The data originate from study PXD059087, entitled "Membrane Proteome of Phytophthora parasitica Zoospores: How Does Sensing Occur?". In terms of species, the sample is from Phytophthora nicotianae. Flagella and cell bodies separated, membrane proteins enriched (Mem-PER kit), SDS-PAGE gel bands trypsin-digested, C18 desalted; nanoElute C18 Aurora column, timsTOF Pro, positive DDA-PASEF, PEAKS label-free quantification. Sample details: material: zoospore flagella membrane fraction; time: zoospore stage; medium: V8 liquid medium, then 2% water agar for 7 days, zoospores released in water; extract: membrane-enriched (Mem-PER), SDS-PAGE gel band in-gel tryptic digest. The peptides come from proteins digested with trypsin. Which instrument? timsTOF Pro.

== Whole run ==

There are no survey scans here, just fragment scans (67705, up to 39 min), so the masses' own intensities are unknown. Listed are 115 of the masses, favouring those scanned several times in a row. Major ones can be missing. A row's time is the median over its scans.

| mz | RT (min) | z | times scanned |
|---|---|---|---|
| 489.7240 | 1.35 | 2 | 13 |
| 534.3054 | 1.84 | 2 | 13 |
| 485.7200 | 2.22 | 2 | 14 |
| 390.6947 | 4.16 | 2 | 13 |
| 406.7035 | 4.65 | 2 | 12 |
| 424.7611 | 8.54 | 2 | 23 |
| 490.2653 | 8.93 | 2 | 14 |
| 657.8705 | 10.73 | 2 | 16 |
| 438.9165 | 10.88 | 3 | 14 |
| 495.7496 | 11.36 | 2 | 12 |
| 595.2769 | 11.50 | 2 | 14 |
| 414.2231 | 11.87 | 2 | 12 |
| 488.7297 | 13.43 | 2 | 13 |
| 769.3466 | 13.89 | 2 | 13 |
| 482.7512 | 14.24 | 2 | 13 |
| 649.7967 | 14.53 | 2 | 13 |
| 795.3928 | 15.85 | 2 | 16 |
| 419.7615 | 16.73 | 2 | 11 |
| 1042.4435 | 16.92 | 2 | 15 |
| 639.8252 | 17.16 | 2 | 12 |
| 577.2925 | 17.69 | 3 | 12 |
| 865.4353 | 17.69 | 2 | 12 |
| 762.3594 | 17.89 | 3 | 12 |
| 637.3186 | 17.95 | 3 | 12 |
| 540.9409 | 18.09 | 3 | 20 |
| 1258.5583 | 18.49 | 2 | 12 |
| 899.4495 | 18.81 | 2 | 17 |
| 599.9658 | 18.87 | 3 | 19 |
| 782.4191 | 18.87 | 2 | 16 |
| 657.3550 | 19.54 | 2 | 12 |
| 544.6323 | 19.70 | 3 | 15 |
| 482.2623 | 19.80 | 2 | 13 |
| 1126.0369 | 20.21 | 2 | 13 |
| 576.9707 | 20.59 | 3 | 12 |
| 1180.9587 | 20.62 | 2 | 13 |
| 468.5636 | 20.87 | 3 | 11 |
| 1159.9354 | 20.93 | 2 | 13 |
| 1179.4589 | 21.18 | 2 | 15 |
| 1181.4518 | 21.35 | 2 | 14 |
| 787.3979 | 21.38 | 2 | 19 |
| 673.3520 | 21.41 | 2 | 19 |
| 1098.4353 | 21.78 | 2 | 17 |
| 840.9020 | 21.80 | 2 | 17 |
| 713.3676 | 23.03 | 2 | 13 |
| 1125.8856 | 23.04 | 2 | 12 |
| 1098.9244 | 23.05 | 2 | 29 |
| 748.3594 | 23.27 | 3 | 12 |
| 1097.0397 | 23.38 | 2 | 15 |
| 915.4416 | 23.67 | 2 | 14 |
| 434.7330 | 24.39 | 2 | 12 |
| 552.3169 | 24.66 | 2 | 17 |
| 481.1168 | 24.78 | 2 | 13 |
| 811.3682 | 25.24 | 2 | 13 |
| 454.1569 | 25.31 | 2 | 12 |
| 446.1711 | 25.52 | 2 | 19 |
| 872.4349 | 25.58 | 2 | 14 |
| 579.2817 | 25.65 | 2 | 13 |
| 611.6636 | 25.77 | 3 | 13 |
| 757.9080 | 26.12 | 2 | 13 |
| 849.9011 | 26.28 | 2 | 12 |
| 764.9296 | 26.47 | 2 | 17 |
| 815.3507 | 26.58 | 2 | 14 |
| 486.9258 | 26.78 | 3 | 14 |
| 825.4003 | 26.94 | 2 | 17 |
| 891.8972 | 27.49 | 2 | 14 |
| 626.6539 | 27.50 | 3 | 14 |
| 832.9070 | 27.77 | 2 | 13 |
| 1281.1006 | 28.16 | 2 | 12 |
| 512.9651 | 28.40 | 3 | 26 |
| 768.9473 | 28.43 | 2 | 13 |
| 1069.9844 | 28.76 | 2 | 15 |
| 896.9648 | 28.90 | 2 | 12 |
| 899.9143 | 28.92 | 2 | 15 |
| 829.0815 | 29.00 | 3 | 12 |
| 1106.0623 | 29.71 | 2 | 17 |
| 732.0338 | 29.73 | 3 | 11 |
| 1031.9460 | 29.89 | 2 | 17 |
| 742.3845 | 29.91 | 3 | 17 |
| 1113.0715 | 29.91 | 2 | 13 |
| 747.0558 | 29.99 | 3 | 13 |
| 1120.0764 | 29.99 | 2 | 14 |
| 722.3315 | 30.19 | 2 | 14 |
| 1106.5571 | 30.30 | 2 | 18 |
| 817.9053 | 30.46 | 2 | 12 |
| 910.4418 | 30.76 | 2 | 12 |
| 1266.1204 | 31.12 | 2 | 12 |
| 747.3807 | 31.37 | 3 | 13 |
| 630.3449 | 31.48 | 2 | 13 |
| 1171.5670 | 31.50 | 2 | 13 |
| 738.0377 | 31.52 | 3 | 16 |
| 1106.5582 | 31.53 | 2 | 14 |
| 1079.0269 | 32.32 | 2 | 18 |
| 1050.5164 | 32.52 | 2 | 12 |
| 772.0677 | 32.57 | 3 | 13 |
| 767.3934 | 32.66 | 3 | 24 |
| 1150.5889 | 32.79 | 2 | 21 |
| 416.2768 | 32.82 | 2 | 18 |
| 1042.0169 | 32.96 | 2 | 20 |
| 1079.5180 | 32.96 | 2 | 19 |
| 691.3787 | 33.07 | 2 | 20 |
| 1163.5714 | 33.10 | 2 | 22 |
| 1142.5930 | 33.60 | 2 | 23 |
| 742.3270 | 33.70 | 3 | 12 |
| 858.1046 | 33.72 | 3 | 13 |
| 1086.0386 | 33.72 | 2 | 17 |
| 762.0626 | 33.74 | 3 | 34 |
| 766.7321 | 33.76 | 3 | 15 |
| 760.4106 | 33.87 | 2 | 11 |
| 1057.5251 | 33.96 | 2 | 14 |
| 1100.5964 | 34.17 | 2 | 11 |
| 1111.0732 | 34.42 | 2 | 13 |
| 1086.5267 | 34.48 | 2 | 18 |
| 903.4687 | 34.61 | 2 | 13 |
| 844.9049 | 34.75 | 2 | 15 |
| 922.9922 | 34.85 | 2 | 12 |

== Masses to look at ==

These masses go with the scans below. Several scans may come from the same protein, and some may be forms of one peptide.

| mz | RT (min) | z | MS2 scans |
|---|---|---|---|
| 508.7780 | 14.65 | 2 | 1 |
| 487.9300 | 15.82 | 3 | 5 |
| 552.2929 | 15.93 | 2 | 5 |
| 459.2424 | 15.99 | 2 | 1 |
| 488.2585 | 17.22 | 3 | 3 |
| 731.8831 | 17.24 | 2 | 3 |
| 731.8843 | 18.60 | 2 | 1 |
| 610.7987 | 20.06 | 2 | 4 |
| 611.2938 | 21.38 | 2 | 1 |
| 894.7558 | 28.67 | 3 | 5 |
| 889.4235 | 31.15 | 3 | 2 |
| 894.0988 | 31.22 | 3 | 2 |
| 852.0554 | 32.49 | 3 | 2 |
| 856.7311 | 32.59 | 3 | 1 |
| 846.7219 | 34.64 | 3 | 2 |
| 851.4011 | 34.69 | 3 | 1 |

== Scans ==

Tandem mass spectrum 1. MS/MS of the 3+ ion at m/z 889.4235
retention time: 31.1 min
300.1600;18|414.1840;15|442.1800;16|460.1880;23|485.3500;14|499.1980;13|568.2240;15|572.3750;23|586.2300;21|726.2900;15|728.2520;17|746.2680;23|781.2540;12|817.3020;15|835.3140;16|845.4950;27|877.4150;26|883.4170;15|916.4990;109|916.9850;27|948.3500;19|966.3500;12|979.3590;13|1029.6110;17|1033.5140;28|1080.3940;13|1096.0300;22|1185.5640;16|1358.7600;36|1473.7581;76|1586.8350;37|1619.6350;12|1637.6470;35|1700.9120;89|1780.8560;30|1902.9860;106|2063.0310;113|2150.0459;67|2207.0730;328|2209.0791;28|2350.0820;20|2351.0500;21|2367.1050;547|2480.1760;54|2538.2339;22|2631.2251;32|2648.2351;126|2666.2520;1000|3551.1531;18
Peptide matches:
1. EGIC(+57.02)GSC(+57.02)AMNIDGGNTLAC(+57.02)LSPIKK: 0.99
What each peak is:
mz,ion
2666.2520,precursor
2367.1050,y22
2207.0730,y21
2063.0310,y19
1902.9860,y18
1700.9120,y16
1473.7581,y14
2150.0459,y20
2480.1760,y23
1586.8350,y15
1358.7600,y13
1637.6470,b16
845.4950,y7
572.3750,y5
460.1880,b4
746.2680,b7-H2O
586.2300,b6-H2O
2350.0820,y22-NH3
948.3500,b9-H2O
300.1600,b3
1029.6110,y9
442.1800,b4-H2O
835.3140,b8
817.3020,b8-H2O
883.4170,precursor-H2O+++
485.3500,y4
1080.3940,b10
499.1980,b5-H2O
966.3500,b9
1619.6350,b16-H2O

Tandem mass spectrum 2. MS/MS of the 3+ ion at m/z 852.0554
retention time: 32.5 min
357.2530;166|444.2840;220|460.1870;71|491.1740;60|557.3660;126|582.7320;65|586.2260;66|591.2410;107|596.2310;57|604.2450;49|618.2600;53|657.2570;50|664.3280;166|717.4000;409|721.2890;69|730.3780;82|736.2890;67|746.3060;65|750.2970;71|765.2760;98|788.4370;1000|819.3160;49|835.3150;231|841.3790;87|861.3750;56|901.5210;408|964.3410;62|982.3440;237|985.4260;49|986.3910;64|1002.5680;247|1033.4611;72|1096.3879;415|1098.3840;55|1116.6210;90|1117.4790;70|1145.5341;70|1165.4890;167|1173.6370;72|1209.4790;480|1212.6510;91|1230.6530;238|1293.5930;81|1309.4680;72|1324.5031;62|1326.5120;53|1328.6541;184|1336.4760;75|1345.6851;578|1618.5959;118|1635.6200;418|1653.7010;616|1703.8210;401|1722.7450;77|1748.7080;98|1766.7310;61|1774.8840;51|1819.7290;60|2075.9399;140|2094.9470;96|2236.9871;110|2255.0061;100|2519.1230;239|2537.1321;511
Compared with scan 1, the neutral mass is about 112.10 Da lighter. Recurring here: scan 1's b4 and b8. Shifted by that mass: scan 1's y21 to 2094.9470 (y20 here), y22 to 2255.0061 (y21 here).
Peptide matches:
1. EGIC(+57.02)GSC(+57.02)AM(+15.99)NIDGGNTLAC(+57.02)LSPIK: 0.99
What each peak is:
mz,ion
788.4370,y7
1345.6851,y13
1209.4790,b11
1635.6200,b16-H2O
1096.3879,b10
717.4000,y6
901.5210,y8
1002.5680,y9
1230.6530,y12
982.3440,b9
835.3150,b8
444.2840,y4
1328.6541,y13-NH3
357.2530,y3
664.3280,y13-H2O++
557.3660,y5
2236.9871,y21-H2O
2255.0061,y21
1748.7080,b17-H2O
2094.9470,y20
1212.6510,y12-H2O
1116.6210,y10
1173.6370,y11
460.1870,b4
586.2260,b6-H2O
964.3410,b9-H2O
1324.5031,b12
1766.7310,b17
1819.7290,b18-H2O
604.2450,b6

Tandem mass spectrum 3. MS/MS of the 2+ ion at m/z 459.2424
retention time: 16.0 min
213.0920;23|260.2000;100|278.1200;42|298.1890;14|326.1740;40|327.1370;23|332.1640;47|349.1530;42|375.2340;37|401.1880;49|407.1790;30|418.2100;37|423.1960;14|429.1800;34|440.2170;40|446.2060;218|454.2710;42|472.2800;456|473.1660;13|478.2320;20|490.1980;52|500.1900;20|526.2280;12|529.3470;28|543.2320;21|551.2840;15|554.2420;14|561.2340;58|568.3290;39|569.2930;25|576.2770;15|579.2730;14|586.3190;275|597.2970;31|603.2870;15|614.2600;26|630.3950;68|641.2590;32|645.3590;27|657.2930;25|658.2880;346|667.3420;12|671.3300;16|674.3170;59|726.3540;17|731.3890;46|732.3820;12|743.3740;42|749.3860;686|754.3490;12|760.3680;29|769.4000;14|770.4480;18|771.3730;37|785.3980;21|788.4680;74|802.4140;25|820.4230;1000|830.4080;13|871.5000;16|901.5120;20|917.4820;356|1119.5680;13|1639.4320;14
Peptide matches:
1. PAYNPDLK: 0.99
What each peak is:
mz,ion
820.4230,y7
749.3860,y6
472.2800,y4
917.4820,precursor
658.2880,b6
586.3190,y5
446.2060,b4
260.2000,y2
490.1980,int(YNPD)
332.1640,b3
731.3890,y6-H2O
743.3740,a7
349.1530,int(AYN)
454.2710,y4-H2O
326.1740,int(PDL)
440.2170,int(NPDL)
418.2100,a4
375.2340,y3
771.3730,b7
429.1800,b4-NH3
641.2590,b6-NH3
569.2930,y5-NH3
802.4140,y7-H2O
754.3490,b7-NH3
526.2280,b5-NH3

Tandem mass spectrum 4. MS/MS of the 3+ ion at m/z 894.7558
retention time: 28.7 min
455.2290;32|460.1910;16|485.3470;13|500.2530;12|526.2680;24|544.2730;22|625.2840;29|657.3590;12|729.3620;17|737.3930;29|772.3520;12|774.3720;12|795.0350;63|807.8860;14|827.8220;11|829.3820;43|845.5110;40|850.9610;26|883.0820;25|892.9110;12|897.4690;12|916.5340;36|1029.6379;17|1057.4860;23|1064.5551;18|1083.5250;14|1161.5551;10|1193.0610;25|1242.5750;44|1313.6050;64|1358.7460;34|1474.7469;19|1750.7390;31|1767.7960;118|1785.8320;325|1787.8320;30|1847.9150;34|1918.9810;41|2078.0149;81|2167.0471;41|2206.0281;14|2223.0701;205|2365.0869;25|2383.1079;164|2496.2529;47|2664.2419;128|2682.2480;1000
Relative to scan 1, the neutral mass is about 16.00 Da heavier. Shared peaks include that scan's b4, y4 and y13. Shifted by that mass: that scan's y18 to 1918.9810, y21 to 2223.0701, y22 to 2383.1079.
Peptide matches:
1. EGIC(+57.02)GSC(+57.02)AM(+15.99)NIDGGNTLAC(+57.02)LSPIKK: 0.90
What each peak is:
mz,ion
2682.2480,precursor
2223.0701,y21
2383.1079,y22
795.0350,y22+++
1918.9810,y18
916.5340,y8
1358.7460,y13
737.3930,y14++
850.9610,y16++
2365.0869,y22-H2O
460.1910,b4
1083.5250,y20++
2206.0281,y21-NH3
485.3470,y4

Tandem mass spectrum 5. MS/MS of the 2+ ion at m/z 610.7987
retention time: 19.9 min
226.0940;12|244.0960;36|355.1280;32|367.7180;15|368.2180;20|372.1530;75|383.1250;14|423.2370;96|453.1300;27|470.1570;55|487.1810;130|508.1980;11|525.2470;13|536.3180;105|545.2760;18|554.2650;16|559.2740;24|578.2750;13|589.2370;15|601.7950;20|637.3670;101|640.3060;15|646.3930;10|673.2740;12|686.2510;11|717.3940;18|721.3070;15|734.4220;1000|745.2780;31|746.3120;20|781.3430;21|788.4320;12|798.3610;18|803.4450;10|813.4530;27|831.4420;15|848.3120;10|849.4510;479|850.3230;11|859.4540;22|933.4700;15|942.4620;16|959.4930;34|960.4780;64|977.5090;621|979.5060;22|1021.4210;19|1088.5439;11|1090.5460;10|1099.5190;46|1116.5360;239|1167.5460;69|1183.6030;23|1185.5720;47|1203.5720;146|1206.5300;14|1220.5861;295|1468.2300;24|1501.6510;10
Peptide matches:
1. NEQDPTLTFR: 0.99
What each peak is:
mz,ion
734.4220,y6
977.5090,y8
849.4510,y7
487.1810,b4
536.3180,y4
637.3670,y5
423.2370,y3
372.1530,b3
960.4780,y8-NH3
470.1570,b4-NH3
244.0960,b2
959.4930,y8-H2O
355.1280,b3-NH3
781.3430,b7-NH3
601.7950,precursor-H2O++
717.3940,y6-NH3
798.3610,b7
367.7180,y6++
831.4420,y7-H2O
1088.5439,y9-H2O

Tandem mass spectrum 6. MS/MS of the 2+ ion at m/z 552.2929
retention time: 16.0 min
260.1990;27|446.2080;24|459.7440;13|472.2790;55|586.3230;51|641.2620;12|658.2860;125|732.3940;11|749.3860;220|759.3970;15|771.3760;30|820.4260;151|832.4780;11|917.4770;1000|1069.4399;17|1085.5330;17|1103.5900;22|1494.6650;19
Compared with scan 3, the neutral mass is about 186.10 Da heavier. The peaks in common include scan 3's y2, y4, y5, y6 and y7.
Peptide matches:
1. SVPAYNPDLK: 0.99
What each peak is:
mz,ion
917.4770,y8
749.3860,y6
820.4260,y7
658.2860,int(PAYNPD)
472.2790,y4
586.3230,y5
260.1990,y2
446.2080,int(PAYN)

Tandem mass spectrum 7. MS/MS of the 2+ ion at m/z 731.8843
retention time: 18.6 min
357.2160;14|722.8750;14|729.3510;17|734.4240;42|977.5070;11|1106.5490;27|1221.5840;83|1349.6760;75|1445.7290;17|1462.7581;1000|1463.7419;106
Against scan 5, the neutral mass is about 242.17 Da heavier. The peaks in common include that scan's y6 and y8. Shifted by that mass: scan 5's b4 to 729.3510 (b6 here).
Peptide matches:
1. IKN(+0.98)EQDPTLTFR: 0.90
What each peak is:
mz,ion
1462.7581,precursor
1221.5840,y10
1349.6760,y11
734.4240,y6
1106.5490,y9
729.3510,b6
722.8750,precursor-H2O++
357.2160,b3
977.5070,y8

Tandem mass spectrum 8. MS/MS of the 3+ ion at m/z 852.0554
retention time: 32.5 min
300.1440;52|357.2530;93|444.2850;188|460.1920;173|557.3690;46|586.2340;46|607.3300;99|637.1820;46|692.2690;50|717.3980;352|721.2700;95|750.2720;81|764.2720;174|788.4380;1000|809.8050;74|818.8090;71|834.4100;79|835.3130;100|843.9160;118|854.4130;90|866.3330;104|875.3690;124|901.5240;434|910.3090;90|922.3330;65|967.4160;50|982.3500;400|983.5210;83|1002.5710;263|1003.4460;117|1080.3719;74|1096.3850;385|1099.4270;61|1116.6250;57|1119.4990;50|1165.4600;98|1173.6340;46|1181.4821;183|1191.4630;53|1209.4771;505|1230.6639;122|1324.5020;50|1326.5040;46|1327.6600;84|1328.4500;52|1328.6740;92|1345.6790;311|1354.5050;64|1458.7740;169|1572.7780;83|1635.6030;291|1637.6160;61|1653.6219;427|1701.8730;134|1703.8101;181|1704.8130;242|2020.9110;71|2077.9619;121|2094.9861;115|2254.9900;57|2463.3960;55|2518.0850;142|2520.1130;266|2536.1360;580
Same precursor as scan 2 and at about the same time. Shared peaks include that scan's y8, y9, y10, y11, y12, y13, y20 and y21.
Peptide matches:
1. EGIC(+57.02)GSC(+57.02)AM(+15.99)NIDGGNTLAC(+57.02)LSPIK: 0.99
What each peak is:
mz,ion
788.4380,y7
1209.4771,b11
901.5240,y8
1653.6219,b16
982.3500,b9
1096.3850,b10
717.3980,y6
1345.6790,y13
1635.6030,b16-H2O
1002.5710,y9
444.2850,y4
1181.4821,a11
764.2720,b7
460.1920,b4
1458.7740,y14
1701.8730,y16-H2O
1230.6639,y12
2077.9619,y20-NH3
2094.9861,y20
835.3130,b8
607.3300,y12-NH3++
357.2530,y3
1328.6740,y13-NH3
1327.6600,y13-H2O
2020.9110,y19-NH3
1116.6250,y10
2254.9900,y21
1191.4630,b11-H2O
1324.5020,b12
1119.4990,y21-NH3++
586.2340,b6-H2O
557.3690,y5
1173.6340,y11

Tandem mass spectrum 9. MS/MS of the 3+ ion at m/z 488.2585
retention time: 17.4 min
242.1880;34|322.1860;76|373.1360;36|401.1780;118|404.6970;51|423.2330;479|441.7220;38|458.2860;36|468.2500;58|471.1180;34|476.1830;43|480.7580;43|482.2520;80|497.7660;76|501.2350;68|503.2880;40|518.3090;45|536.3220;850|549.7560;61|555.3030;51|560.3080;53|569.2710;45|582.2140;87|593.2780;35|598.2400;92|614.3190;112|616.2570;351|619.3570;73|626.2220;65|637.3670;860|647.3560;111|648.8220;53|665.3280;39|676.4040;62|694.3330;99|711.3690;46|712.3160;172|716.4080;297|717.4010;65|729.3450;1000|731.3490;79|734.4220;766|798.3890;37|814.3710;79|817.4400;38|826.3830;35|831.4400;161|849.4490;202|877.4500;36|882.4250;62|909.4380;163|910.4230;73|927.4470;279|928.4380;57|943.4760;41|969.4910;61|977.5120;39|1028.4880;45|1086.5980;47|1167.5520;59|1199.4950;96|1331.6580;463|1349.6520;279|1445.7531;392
The same neutral mass as scan 7, at another charge. Shared peaks include scan 7's b6, y6, y8 and y11.
Peptide matches:
1. IKN(+0.98)EQDPTLTFR: 0.90
2. IKNEQ(+0.98)DPTLTFR: 0.10
These differ only in where the modification sits.
What each peak is, taking the likeliest candidate:
mz,ion
729.3450,b6
637.3670,y5
536.3220,y4
734.4220,y6
423.2330,y3
1331.6580,y11-H2O
716.4080,y6-H2O
1349.6520,y11
927.4470,b8
849.4490,y7
712.3160,b6-NH3
909.4380,b8-H2O
831.4400,y7-H2O
614.3190,b5
482.2520,precursor-H2O+++
322.1860,y2
619.3570,y5-H2O
910.4230,b8-NH3
501.2350,int(KN(+0.98)EQ)
717.4010,y6-NH3
468.2500,b4-H2O
560.3080,int(PTLTF)
404.6970,b7-H2O++
518.3090,y4-H2O
977.5120,y8
373.1360,int(N(+0.98)EQ)
826.3830,b7
242.1880,b2

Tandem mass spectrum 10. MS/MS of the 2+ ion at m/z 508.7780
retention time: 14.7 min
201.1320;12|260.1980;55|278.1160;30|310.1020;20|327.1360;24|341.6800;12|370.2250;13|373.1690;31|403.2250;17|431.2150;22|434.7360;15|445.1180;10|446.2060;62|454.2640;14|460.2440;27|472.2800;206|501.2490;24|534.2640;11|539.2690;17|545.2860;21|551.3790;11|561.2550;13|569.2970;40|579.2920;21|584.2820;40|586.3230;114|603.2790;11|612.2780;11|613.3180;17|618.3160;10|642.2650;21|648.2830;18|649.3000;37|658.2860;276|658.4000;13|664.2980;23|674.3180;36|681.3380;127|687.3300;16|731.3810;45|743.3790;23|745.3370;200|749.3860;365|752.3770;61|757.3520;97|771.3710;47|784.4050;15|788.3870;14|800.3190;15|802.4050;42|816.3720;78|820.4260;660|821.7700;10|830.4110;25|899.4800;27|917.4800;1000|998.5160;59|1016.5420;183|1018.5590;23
Relative to scan 6, this peptide measures about 87.03 Da lighter. Recurring here: that scan's y2, y4, y5, y6, y7 and y8.
Peptide matches:
1. VPAYNPDLK: 0.99
What each peak is:
mz,ion
917.4800,y8
820.4260,y7
749.3860,y6
658.2860,int(PAYNPD)
472.2800,y4
1016.5420,precursor
586.3230,y5
757.3520,b7
446.2060,int(PAYN)
260.1980,y2
731.3810,y6-H2O
802.4050,y7-H2O
569.2970,y5-NH3
278.1160,int(YN)
454.2640,y4-H2O

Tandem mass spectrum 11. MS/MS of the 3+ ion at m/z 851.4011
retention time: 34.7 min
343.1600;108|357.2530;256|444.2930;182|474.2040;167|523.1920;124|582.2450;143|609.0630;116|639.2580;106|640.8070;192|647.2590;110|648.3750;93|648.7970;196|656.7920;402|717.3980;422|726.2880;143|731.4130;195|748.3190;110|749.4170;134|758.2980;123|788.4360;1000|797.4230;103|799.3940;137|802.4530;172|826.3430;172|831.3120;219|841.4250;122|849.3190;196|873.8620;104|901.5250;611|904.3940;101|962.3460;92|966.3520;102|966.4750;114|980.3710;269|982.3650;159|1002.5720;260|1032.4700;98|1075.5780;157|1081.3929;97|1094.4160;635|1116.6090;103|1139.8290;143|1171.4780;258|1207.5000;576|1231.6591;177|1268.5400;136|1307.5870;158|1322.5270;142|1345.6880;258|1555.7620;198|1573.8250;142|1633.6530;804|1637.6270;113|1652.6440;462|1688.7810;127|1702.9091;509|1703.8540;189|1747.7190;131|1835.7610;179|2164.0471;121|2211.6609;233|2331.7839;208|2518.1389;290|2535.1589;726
Compared with scan 2, the neutral mass is about 1.96 Da lighter. Recurring here: scan 2's y3, y6, y7, y8, y9, y10 and y13. Shifted by that mass: scan 2's b9 to 980.3710, b10 to 1094.4160, b11 to 1207.5000, b12 to 1322.5270.
Peptide matches:
1. E(+14.02)GIC(+57.02)GSC(+57.02)AMNIDGGNTLAC(+57.02)LSPIK: 0.85
What each peak is:
mz,ion
788.4360,y7
1633.6530,b16-H2O
1094.4160,b10
901.5250,y8
1207.5000,b11
717.3980,y6
980.3710,b9
1002.5720,y9
1345.6880,y13
357.2530,y3
831.3120,b8-H2O
849.3190,b8
1703.8540,y16
474.2040,b4
1322.5270,b12
1747.7190,b17-NH3
1116.6090,y10

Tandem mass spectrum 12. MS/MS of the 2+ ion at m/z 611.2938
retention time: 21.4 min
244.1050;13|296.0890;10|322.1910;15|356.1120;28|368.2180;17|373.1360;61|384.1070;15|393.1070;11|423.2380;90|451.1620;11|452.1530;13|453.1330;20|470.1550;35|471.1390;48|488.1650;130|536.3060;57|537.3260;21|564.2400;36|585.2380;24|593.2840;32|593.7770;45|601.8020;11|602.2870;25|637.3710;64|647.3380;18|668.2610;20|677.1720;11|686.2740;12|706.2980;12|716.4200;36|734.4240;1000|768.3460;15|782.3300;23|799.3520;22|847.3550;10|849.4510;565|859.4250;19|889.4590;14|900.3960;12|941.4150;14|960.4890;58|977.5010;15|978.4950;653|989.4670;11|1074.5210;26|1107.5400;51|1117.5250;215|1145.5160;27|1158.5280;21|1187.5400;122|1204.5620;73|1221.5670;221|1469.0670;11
Relative to scan 5, this peptide measures about 0.99 Da heavier. The peaks in common include that scan's y3, y5, y6 and y7. Shifted by that mass: scan 5's b3 to 373.1360, b4 to 488.1650, b7 to 799.3520, y8 to 978.4950.
Peptide matches:
1. NEQ(+0.98)DPTLTFR: 0.99
What each peak is:
mz,ion
734.4240,y6
978.4950,y8
849.4510,y7
488.1650,b4
423.2380,y3
637.3710,y5
373.1360,b3
960.4890,y8-H2O
1107.5400,y9
471.1390,b4-NH3
716.4200,y6-H2O
470.1550,b4-H2O
356.1120,b3-NH3
602.2870,precursor-H2O++
782.3300,b7-NH3
799.3520,b7
668.2610,b6-H2O
322.1910,y2
686.2740,b6
900.3960,b8

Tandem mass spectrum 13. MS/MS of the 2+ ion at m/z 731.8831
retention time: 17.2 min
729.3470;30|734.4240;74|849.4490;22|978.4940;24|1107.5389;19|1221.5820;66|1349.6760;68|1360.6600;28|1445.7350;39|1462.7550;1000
Same neutral mass as scan 9, in a different charge state and at about the same time. A modification may sit on another residue here, which would move the fragments between the two sites. Shared peaks include scan 9's b6, y6, y7 and y11.
Peptide matches:
1. IKNEQ(+0.98)DPTLTFR: 0.99
What each peak is:
mz,ion
1462.7550,precursor
734.4240,y6
1349.6760,y11
1221.5820,y10
729.3470,b6
978.4940,y8
849.4490,y7
1107.5389,y9

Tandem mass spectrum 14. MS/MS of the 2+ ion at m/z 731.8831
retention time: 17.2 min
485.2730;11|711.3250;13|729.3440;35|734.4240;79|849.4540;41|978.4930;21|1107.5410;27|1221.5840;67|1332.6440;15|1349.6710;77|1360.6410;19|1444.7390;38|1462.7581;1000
Same precursor as scan 13 and at about the same time. Shared peaks include that scan's b6, y6, y7, y8, y9, y10 and y11.
Peptide matches:
1. IKNEQ(+0.98)DPTLTFR: 0.99
What each peak is:
mz,ion
1462.7581,precursor
734.4240,y6
1349.6710,y11
1221.5840,y10
849.4540,y7
729.3440,b6
1107.5410,y9
978.4930,y8
1332.6440,y11-NH3
711.3250,b6-H2O
485.2730,b4

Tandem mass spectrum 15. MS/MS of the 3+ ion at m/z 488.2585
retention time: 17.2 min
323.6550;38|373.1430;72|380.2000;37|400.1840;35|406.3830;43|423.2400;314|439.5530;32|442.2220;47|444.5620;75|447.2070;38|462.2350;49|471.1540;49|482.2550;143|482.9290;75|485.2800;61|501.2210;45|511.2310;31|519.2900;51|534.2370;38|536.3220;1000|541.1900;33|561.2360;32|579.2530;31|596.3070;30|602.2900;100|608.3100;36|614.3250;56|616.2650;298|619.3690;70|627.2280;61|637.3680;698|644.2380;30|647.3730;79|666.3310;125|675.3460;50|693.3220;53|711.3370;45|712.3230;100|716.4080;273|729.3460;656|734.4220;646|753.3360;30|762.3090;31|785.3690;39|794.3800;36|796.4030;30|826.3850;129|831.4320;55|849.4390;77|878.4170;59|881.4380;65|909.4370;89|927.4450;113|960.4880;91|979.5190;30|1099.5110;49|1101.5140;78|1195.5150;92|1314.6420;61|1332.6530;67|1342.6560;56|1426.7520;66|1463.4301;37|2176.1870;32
The same precursor as scan 9 and at about the same time. A modification may sit on another residue here, which would move the fragments between the two sites. The peaks in common include scan 9's b6, b7, b8, y3, y4, y5, y6 and y7.
Peptide matches:
1. IKNEQ(+0.98)DPTLTFR: 0.85
2. IKN(+0.98)EQDPTLTFR: 0.10
These differ only in where the modification sits.
What each peak is, taking the likeliest candidate:
mz,ion
536.3220,y4
637.3680,y5
729.3460,b6
734.4220,y6
423.2400,y3
716.4080,y6-H2O
482.2550,precursor-H2O+++
826.3850,b7
666.3310,y11-H2O++
927.4450,b8
602.2900,y10-H2O++
712.3230,b6-NH3
960.4880,y8-H2O
909.4370,b8-H2O
849.4390,y7
619.3690,y5-H2O
1332.6530,y11-NH3
485.2800,b4
614.3250,b5
831.4320,y7-H2O
519.2900,y4-NH3
675.3460,y11++
711.3370,b6-H2O
596.3070,b5-H2O

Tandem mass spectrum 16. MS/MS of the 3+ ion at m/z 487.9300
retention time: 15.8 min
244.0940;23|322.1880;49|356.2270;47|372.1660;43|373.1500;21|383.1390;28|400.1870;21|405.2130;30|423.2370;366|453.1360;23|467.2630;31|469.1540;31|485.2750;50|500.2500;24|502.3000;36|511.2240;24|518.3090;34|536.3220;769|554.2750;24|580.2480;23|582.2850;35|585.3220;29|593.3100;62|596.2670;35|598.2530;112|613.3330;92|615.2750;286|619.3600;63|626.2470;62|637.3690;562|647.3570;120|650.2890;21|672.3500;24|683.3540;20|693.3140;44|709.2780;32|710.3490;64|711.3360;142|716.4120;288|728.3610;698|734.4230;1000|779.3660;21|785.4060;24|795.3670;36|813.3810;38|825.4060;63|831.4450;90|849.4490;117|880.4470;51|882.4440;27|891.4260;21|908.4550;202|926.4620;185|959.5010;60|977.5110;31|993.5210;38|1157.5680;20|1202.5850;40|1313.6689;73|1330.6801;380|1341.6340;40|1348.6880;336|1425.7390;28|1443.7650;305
Against scan 13, this peptide measures about 0.98 Da lighter. Shared peaks include that scan's y6 and y7. Moved by the same mass: that scan's b6 to 728.3610, y8 to 977.5110, y11 to 1348.6880.
Peptide matches:
1. IKNEQDPTLTFR: 0.99
What each peak is:
mz,ion
734.4230,y6
536.3220,y4
728.3610,b6
637.3690,y5
1330.6801,y11-H2O
423.2370,y3
1348.6880,y11
716.4120,y6-H2O
908.4550,b8-H2O
926.4620,b8
711.3360,b6-NH3
849.4490,y7
613.3330,b5
831.4450,y7-H2O
710.3490,b6-H2O
825.4060,b7
619.3600,y5-H2O
959.5010,y8-H2O
485.2750,b4
322.1880,y2
356.2270,b3
1202.5850,y10-H2O
518.3090,y4-H2O
977.5110,y8
467.2630,b4-H2O
500.2500,int(KNEQ)
244.0940,int(NE)

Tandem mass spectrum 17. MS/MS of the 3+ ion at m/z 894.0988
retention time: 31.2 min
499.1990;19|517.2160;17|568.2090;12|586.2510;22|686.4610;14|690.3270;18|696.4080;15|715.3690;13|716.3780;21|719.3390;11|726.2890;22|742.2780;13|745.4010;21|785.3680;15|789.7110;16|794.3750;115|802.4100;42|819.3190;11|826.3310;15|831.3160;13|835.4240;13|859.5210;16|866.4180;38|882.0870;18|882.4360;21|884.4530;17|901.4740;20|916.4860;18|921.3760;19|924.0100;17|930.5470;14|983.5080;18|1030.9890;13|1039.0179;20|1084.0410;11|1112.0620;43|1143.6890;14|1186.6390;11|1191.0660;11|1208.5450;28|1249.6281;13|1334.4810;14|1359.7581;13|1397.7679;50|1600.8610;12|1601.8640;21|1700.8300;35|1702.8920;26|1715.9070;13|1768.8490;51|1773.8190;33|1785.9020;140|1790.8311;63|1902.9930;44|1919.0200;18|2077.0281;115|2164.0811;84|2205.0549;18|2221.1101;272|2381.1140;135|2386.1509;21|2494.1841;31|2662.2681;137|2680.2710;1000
Peptide matches:
1. EGIC(+57.02)GSC(+71.04)AMNIDGGNTLAC(+57.02)LSPIKK: 0.40
What each peak is:
mz,ion
2680.2710,precursor
2221.1101,y21
2381.1140,y22
2077.0281,y19
794.3750,y22+++
2164.0811,y20
1902.9930,y18
2494.1841,y23
1039.0179,y19++
499.1990,b5-H2O
916.4860,y17++
517.2160,b5
831.3160,b8-H2O
1191.0660,y22++

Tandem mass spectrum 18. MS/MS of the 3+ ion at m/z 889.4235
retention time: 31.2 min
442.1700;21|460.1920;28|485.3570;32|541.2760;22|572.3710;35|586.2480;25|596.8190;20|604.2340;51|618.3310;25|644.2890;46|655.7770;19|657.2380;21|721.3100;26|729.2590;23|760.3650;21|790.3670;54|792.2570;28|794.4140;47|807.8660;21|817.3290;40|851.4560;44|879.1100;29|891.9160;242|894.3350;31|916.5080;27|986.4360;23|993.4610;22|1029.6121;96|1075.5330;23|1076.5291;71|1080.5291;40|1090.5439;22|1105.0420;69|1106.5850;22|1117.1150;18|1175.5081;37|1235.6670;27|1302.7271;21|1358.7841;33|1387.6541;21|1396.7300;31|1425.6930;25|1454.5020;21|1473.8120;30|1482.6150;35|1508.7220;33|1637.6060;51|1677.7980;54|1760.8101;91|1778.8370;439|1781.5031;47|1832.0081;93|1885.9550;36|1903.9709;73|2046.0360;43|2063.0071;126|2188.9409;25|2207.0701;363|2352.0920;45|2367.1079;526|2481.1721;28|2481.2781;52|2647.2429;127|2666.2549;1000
The same precursor as scan 1 and at about the same time. The peaks in common include that scan's b4, y5, y9, y19, y21 and y22.
Peptide matches:
1. EGIC(+57.02)GSC(+57.02)AMNIDGGNTLAC(+57.02)LSPIKK: 0.90
What each peak is:
mz,ion
2666.2549,precursor
2367.1079,y22
2207.0701,y21
2063.0071,y19
1029.6121,y9
1637.6060,b16
604.2340,b6
1885.9550,y18-NH3
572.3710,y5
460.1920,b4
1075.5330,y20++
442.1700,b4-H2O

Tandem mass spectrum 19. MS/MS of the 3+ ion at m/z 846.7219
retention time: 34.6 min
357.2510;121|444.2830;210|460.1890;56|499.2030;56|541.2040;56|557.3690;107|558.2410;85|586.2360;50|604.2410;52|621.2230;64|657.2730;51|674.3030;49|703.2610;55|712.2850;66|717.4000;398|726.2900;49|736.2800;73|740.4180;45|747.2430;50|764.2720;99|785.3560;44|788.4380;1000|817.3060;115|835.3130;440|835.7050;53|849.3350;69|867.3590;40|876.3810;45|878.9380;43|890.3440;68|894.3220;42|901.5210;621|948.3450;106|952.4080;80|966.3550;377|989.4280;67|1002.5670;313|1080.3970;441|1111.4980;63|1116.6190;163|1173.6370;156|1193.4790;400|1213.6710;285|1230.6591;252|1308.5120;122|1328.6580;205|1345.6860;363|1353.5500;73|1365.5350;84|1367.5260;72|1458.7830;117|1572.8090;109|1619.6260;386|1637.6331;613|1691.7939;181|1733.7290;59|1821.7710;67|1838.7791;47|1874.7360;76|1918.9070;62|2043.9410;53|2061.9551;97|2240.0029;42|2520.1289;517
Against scan 11, the neutral mass is about 14.04 Da lighter. The peaks in common include that scan's y3, y6, y7, y8, y9, y10 and y13. Moved by the same mass: that scan's b9 to 966.3550, b10 to 1080.3970, b11 to 1193.4790, b12 to 1308.5120.
Peptide matches:
1. EGIC(+57.02)GSC(+57.02)AMNIDGGNTLAC(+57.02)LSPIK: 0.99
What each peak is:
mz,ion
788.4380,y7
901.5210,y8
1637.6331,b16
1080.3970,b10
835.3130,b8
1193.4790,b11
717.4000,y6
1619.6260,b16-H2O
966.3550,b9
1345.6860,y13
1002.5670,y9
1230.6591,y12
444.2830,y4
1328.6580,y13-NH3
1116.6190,y10
1173.6370,y11
1308.5120,b12
357.2510,y3
1458.7830,y14
817.3060,b8-H2O
1572.8090,y15
557.3690,y5
948.3450,b9-H2O
764.2720,b7
2061.9551,y20-NH3
1365.5350,b13
736.2800,a7
1821.7710,b18
1111.4980,y21-NH3++
499.2030,b5-H2O
460.1890,b4
604.2410,b6
586.2360,b6-H2O
878.9380,y17-H2O++

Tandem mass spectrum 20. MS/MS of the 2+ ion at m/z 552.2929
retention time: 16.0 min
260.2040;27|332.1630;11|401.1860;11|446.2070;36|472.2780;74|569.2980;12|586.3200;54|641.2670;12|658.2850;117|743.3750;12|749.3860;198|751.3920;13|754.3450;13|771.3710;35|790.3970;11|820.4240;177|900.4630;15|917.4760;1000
The same precursor as scan 6 and at about the same time. The peaks in common include that scan's y4, y5, y6, y7 and y8.
Peptide matches:
1. SVPAYNPDLK: 0.99
What each peak is:
mz,ion
917.4760,y8
749.3860,y6
820.4240,y7
658.2850,int(PAYNPD)
472.2780,y4
586.3200,y5
446.2070,int(PAYN)
569.2980,y5-NH3
332.1630,int(PAY)

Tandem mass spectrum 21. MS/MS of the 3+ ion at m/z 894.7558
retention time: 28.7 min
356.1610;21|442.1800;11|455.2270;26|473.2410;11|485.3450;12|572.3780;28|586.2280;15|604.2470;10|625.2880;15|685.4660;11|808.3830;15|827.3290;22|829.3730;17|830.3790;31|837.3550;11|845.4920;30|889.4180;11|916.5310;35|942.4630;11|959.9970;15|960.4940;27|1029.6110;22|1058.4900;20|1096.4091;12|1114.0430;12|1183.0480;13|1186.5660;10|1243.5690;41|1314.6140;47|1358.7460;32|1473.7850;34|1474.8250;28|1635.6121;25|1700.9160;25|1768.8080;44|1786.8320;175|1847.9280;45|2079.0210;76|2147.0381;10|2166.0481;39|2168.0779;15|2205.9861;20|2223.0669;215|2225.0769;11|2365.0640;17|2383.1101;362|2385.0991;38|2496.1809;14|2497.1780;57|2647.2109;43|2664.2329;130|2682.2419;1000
Same precursor as scan 4 and at about the same time. The peaks in common include scan 4's y4, y8, y13, y21 and y22.
Peptide matches:
1. EGIC(+57.02)GSC(+57.02)AM(+15.99)NIDGGNTLAC(+57.02)LSPIKK: 0.99
What each peak is:
mz,ion
2682.2419,precursor
2383.1101,y22
2223.0669,y21
2079.0210,y19
1847.9280,y17
2166.0481,y20
916.5310,y8
1473.7850,y14
1358.7460,y13
845.4920,y7
572.3780,y5
960.4940,y18++ isotope
1635.6121,b16-H2O
1700.9160,y16
1029.6110,y9
2365.0640,y22-H2O
959.9970,y18++
586.2280,b6-H2O
2496.1809,y23
1183.0480,y22-H2O++
485.3450,y4
685.4660,y6
442.1800,b4-H2O
604.2470,b6

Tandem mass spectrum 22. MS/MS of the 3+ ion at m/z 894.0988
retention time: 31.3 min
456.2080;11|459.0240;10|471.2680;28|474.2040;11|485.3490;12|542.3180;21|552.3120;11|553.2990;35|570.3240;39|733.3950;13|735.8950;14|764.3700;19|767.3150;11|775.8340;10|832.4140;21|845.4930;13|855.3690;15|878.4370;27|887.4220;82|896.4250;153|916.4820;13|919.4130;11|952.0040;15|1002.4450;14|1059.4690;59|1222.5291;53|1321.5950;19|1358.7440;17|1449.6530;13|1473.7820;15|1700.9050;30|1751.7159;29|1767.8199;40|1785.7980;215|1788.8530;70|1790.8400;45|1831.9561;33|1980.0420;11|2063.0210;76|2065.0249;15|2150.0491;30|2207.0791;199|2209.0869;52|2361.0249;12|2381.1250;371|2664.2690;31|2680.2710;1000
Peptide matches:
1. EGIC(+71.04)GSC(+57.02)AMNIDGGNTLAC(+57.02)LSPIKK: 0.40
What each peak is:
mz,ion
2680.2710,precursor
2381.1250,y22
2207.0791,y21
2063.0210,y19
1831.9561,y17
1700.9050,y16
2150.0491,y20
1358.7440,y13
952.0040,y18++
1473.7820,y14
845.4930,y7
916.4820,y17++
485.3490,y4
474.2040,b4

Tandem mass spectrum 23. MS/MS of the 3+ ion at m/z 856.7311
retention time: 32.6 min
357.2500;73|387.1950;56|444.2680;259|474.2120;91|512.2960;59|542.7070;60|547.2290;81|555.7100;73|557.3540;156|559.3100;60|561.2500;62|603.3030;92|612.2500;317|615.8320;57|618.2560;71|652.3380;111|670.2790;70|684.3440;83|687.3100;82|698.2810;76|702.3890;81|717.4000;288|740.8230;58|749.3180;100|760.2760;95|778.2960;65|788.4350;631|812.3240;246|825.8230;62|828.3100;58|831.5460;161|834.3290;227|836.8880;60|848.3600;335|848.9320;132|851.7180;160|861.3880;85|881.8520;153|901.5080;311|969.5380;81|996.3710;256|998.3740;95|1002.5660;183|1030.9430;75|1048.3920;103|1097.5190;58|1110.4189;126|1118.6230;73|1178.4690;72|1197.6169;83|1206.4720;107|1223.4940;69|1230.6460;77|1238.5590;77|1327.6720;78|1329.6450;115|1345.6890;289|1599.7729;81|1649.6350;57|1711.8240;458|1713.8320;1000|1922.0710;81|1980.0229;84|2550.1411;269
Peptide matches:
1. E(+14.02)GIC(+57.02)GSC(+57.02)AM(+15.99)NIDGGNTLAC(+57.02)LSPIK: 0.35
What each peak is:
mz,ion
788.4350,y7
901.5080,y8
1345.6890,y13
717.4000,y6
996.3710,b9
1002.5660,y9
1110.4189,b10
1206.4720,b11-NH3
760.2760,b7-H2O
1327.6720,y13-H2O
1230.6460,y12
357.2500,y3
618.2560,b6
1223.4940,b11
778.2960,b7
1649.6350,b16-H2O
615.8320,y12++

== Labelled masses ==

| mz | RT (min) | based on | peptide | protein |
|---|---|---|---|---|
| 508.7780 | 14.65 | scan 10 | VPAYNPDLK | Succinate dehydrogenase [ubiquinone] iron-sulfur subunit, mitochondrial (A0A0W8CSB2) |
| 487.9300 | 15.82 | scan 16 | IKNEQDPTLTFR | Succinate dehydrogenase [ubiquinone] iron-sulfur subunit, mitochondrial (A0A0W8CSB2) |
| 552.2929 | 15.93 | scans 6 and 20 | SVPAYNPDLK | Succinate dehydrogenase [ubiquinone] iron-sulfur subunit, mitochondrial (A0A0W8CSB2) |
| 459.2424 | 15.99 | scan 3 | PAYNPDLK | Succinate dehydrogenase [ubiquinone] iron-sulfur subunit, mitochondrial (A0A0W8CSB2) |
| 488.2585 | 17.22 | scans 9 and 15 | IKN(+0.98)EQDPTLTFR (site uncertain) | Succinate dehydrogenase [ubiquinone] iron-sulfur subunit, mitochondrial (A0A0W8CSB2) |
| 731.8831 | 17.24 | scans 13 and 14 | IKNEQ(+0.98)DPTLTFR | Succinate dehydrogenase [ubiquinone] iron-sulfur subunit, mitochondrial (A0A0W8CSB2) |
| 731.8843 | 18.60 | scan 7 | IKN(+0.98)EQDPTLTFR | Succinate dehydrogenase [ubiquinone] iron-sulfur subunit, mitochondrial (A0A0W8CSB2) |
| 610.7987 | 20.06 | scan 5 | NEQDPTLTFR | Succinate dehydrogenase [ubiquinone] iron-sulfur subunit, mitochondrial (A0A0W8CSB2) |
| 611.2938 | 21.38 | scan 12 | NEQ(+0.98)DPTLTFR | Succinate dehydrogenase [ubiquinone] iron-sulfur subunit, mitochondrial (A0A0W8CSB2) |
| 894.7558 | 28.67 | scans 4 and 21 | EGIC(+57.02)GSC(+57.02)AM(+15.99)NIDGGNTLAC(+57.02)LSPIKK | Succinate dehydrogenase [ubiquinone] iron-sulfur subunit, mitochondrial (A0A0W8CSB2) |
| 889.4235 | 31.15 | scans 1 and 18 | EGIC(+57.02)GSC(+57.02)AMNIDGGNTLAC(+57.02)LSPIKK | Succinate dehydrogenase [ubiquinone] iron-sulfur subunit, mitochondrial (A0A0W8CSB2) |
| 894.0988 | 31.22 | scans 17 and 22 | EGIC(+57.02)GSC(+71.04)AMNIDGGNTLAC(+57.02)LSPIKK (only a guess) | Succinate dehydrogenase [ubiquinone] iron-sulfur subunit, mitochondrial (A0A0W8CSB2), if the peptide is right |
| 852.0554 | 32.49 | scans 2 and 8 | EGIC(+57.02)GSC(+57.02)AM(+15.99)NIDGGNTLAC(+57.02)LSPIK | Succinate dehydrogenase [ubiquinone] iron-sulfur subunit, mitochondrial (A0A0W8CSB2) |
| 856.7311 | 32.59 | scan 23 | E(+14.02)GIC(+57.02)GSC(+57.02)AM(+15.99)NIDGGNTLAC(+57.02)LSPIK (only a guess) | Succinate dehydrogenase [ubiquinone] iron-sulfur subunit, mitochondrial (A0A0W8CSB2), if the peptide is right |
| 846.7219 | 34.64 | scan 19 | EGIC(+57.02)GSC(+57.02)AMNIDGGNTLAC(+57.02)LSPIK | Succinate dehydrogenase [ubiquinone] iron-sulfur subunit, mitochondrial (A0A0W8CSB2) |
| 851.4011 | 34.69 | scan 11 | E(+14.02)GIC(+57.02)GSC(+57.02)AMNIDGGNTLAC(+57.02)LSPIK | Succinate dehydrogenase [ubiquinone] iron-sulfur subunit, mitochondrial (A0A0W8CSB2) |

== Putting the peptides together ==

- Scans 1, 2, 3, 4, 5, 6, 7, 8, 9, 10, 11, 12, 13, 14, 15, 16, 18, 19, 20 and 21: 7 peptides of Succinate dehydrogenase [ubiquinone] iron-sulfur subunit, mitochondrial (AM588_10002771, A0A0W8CSB2). These scans cover residues 21-30, 78-89 and 98-122 of its 275 residues. Scans 17, 22 and 23 may belong here too.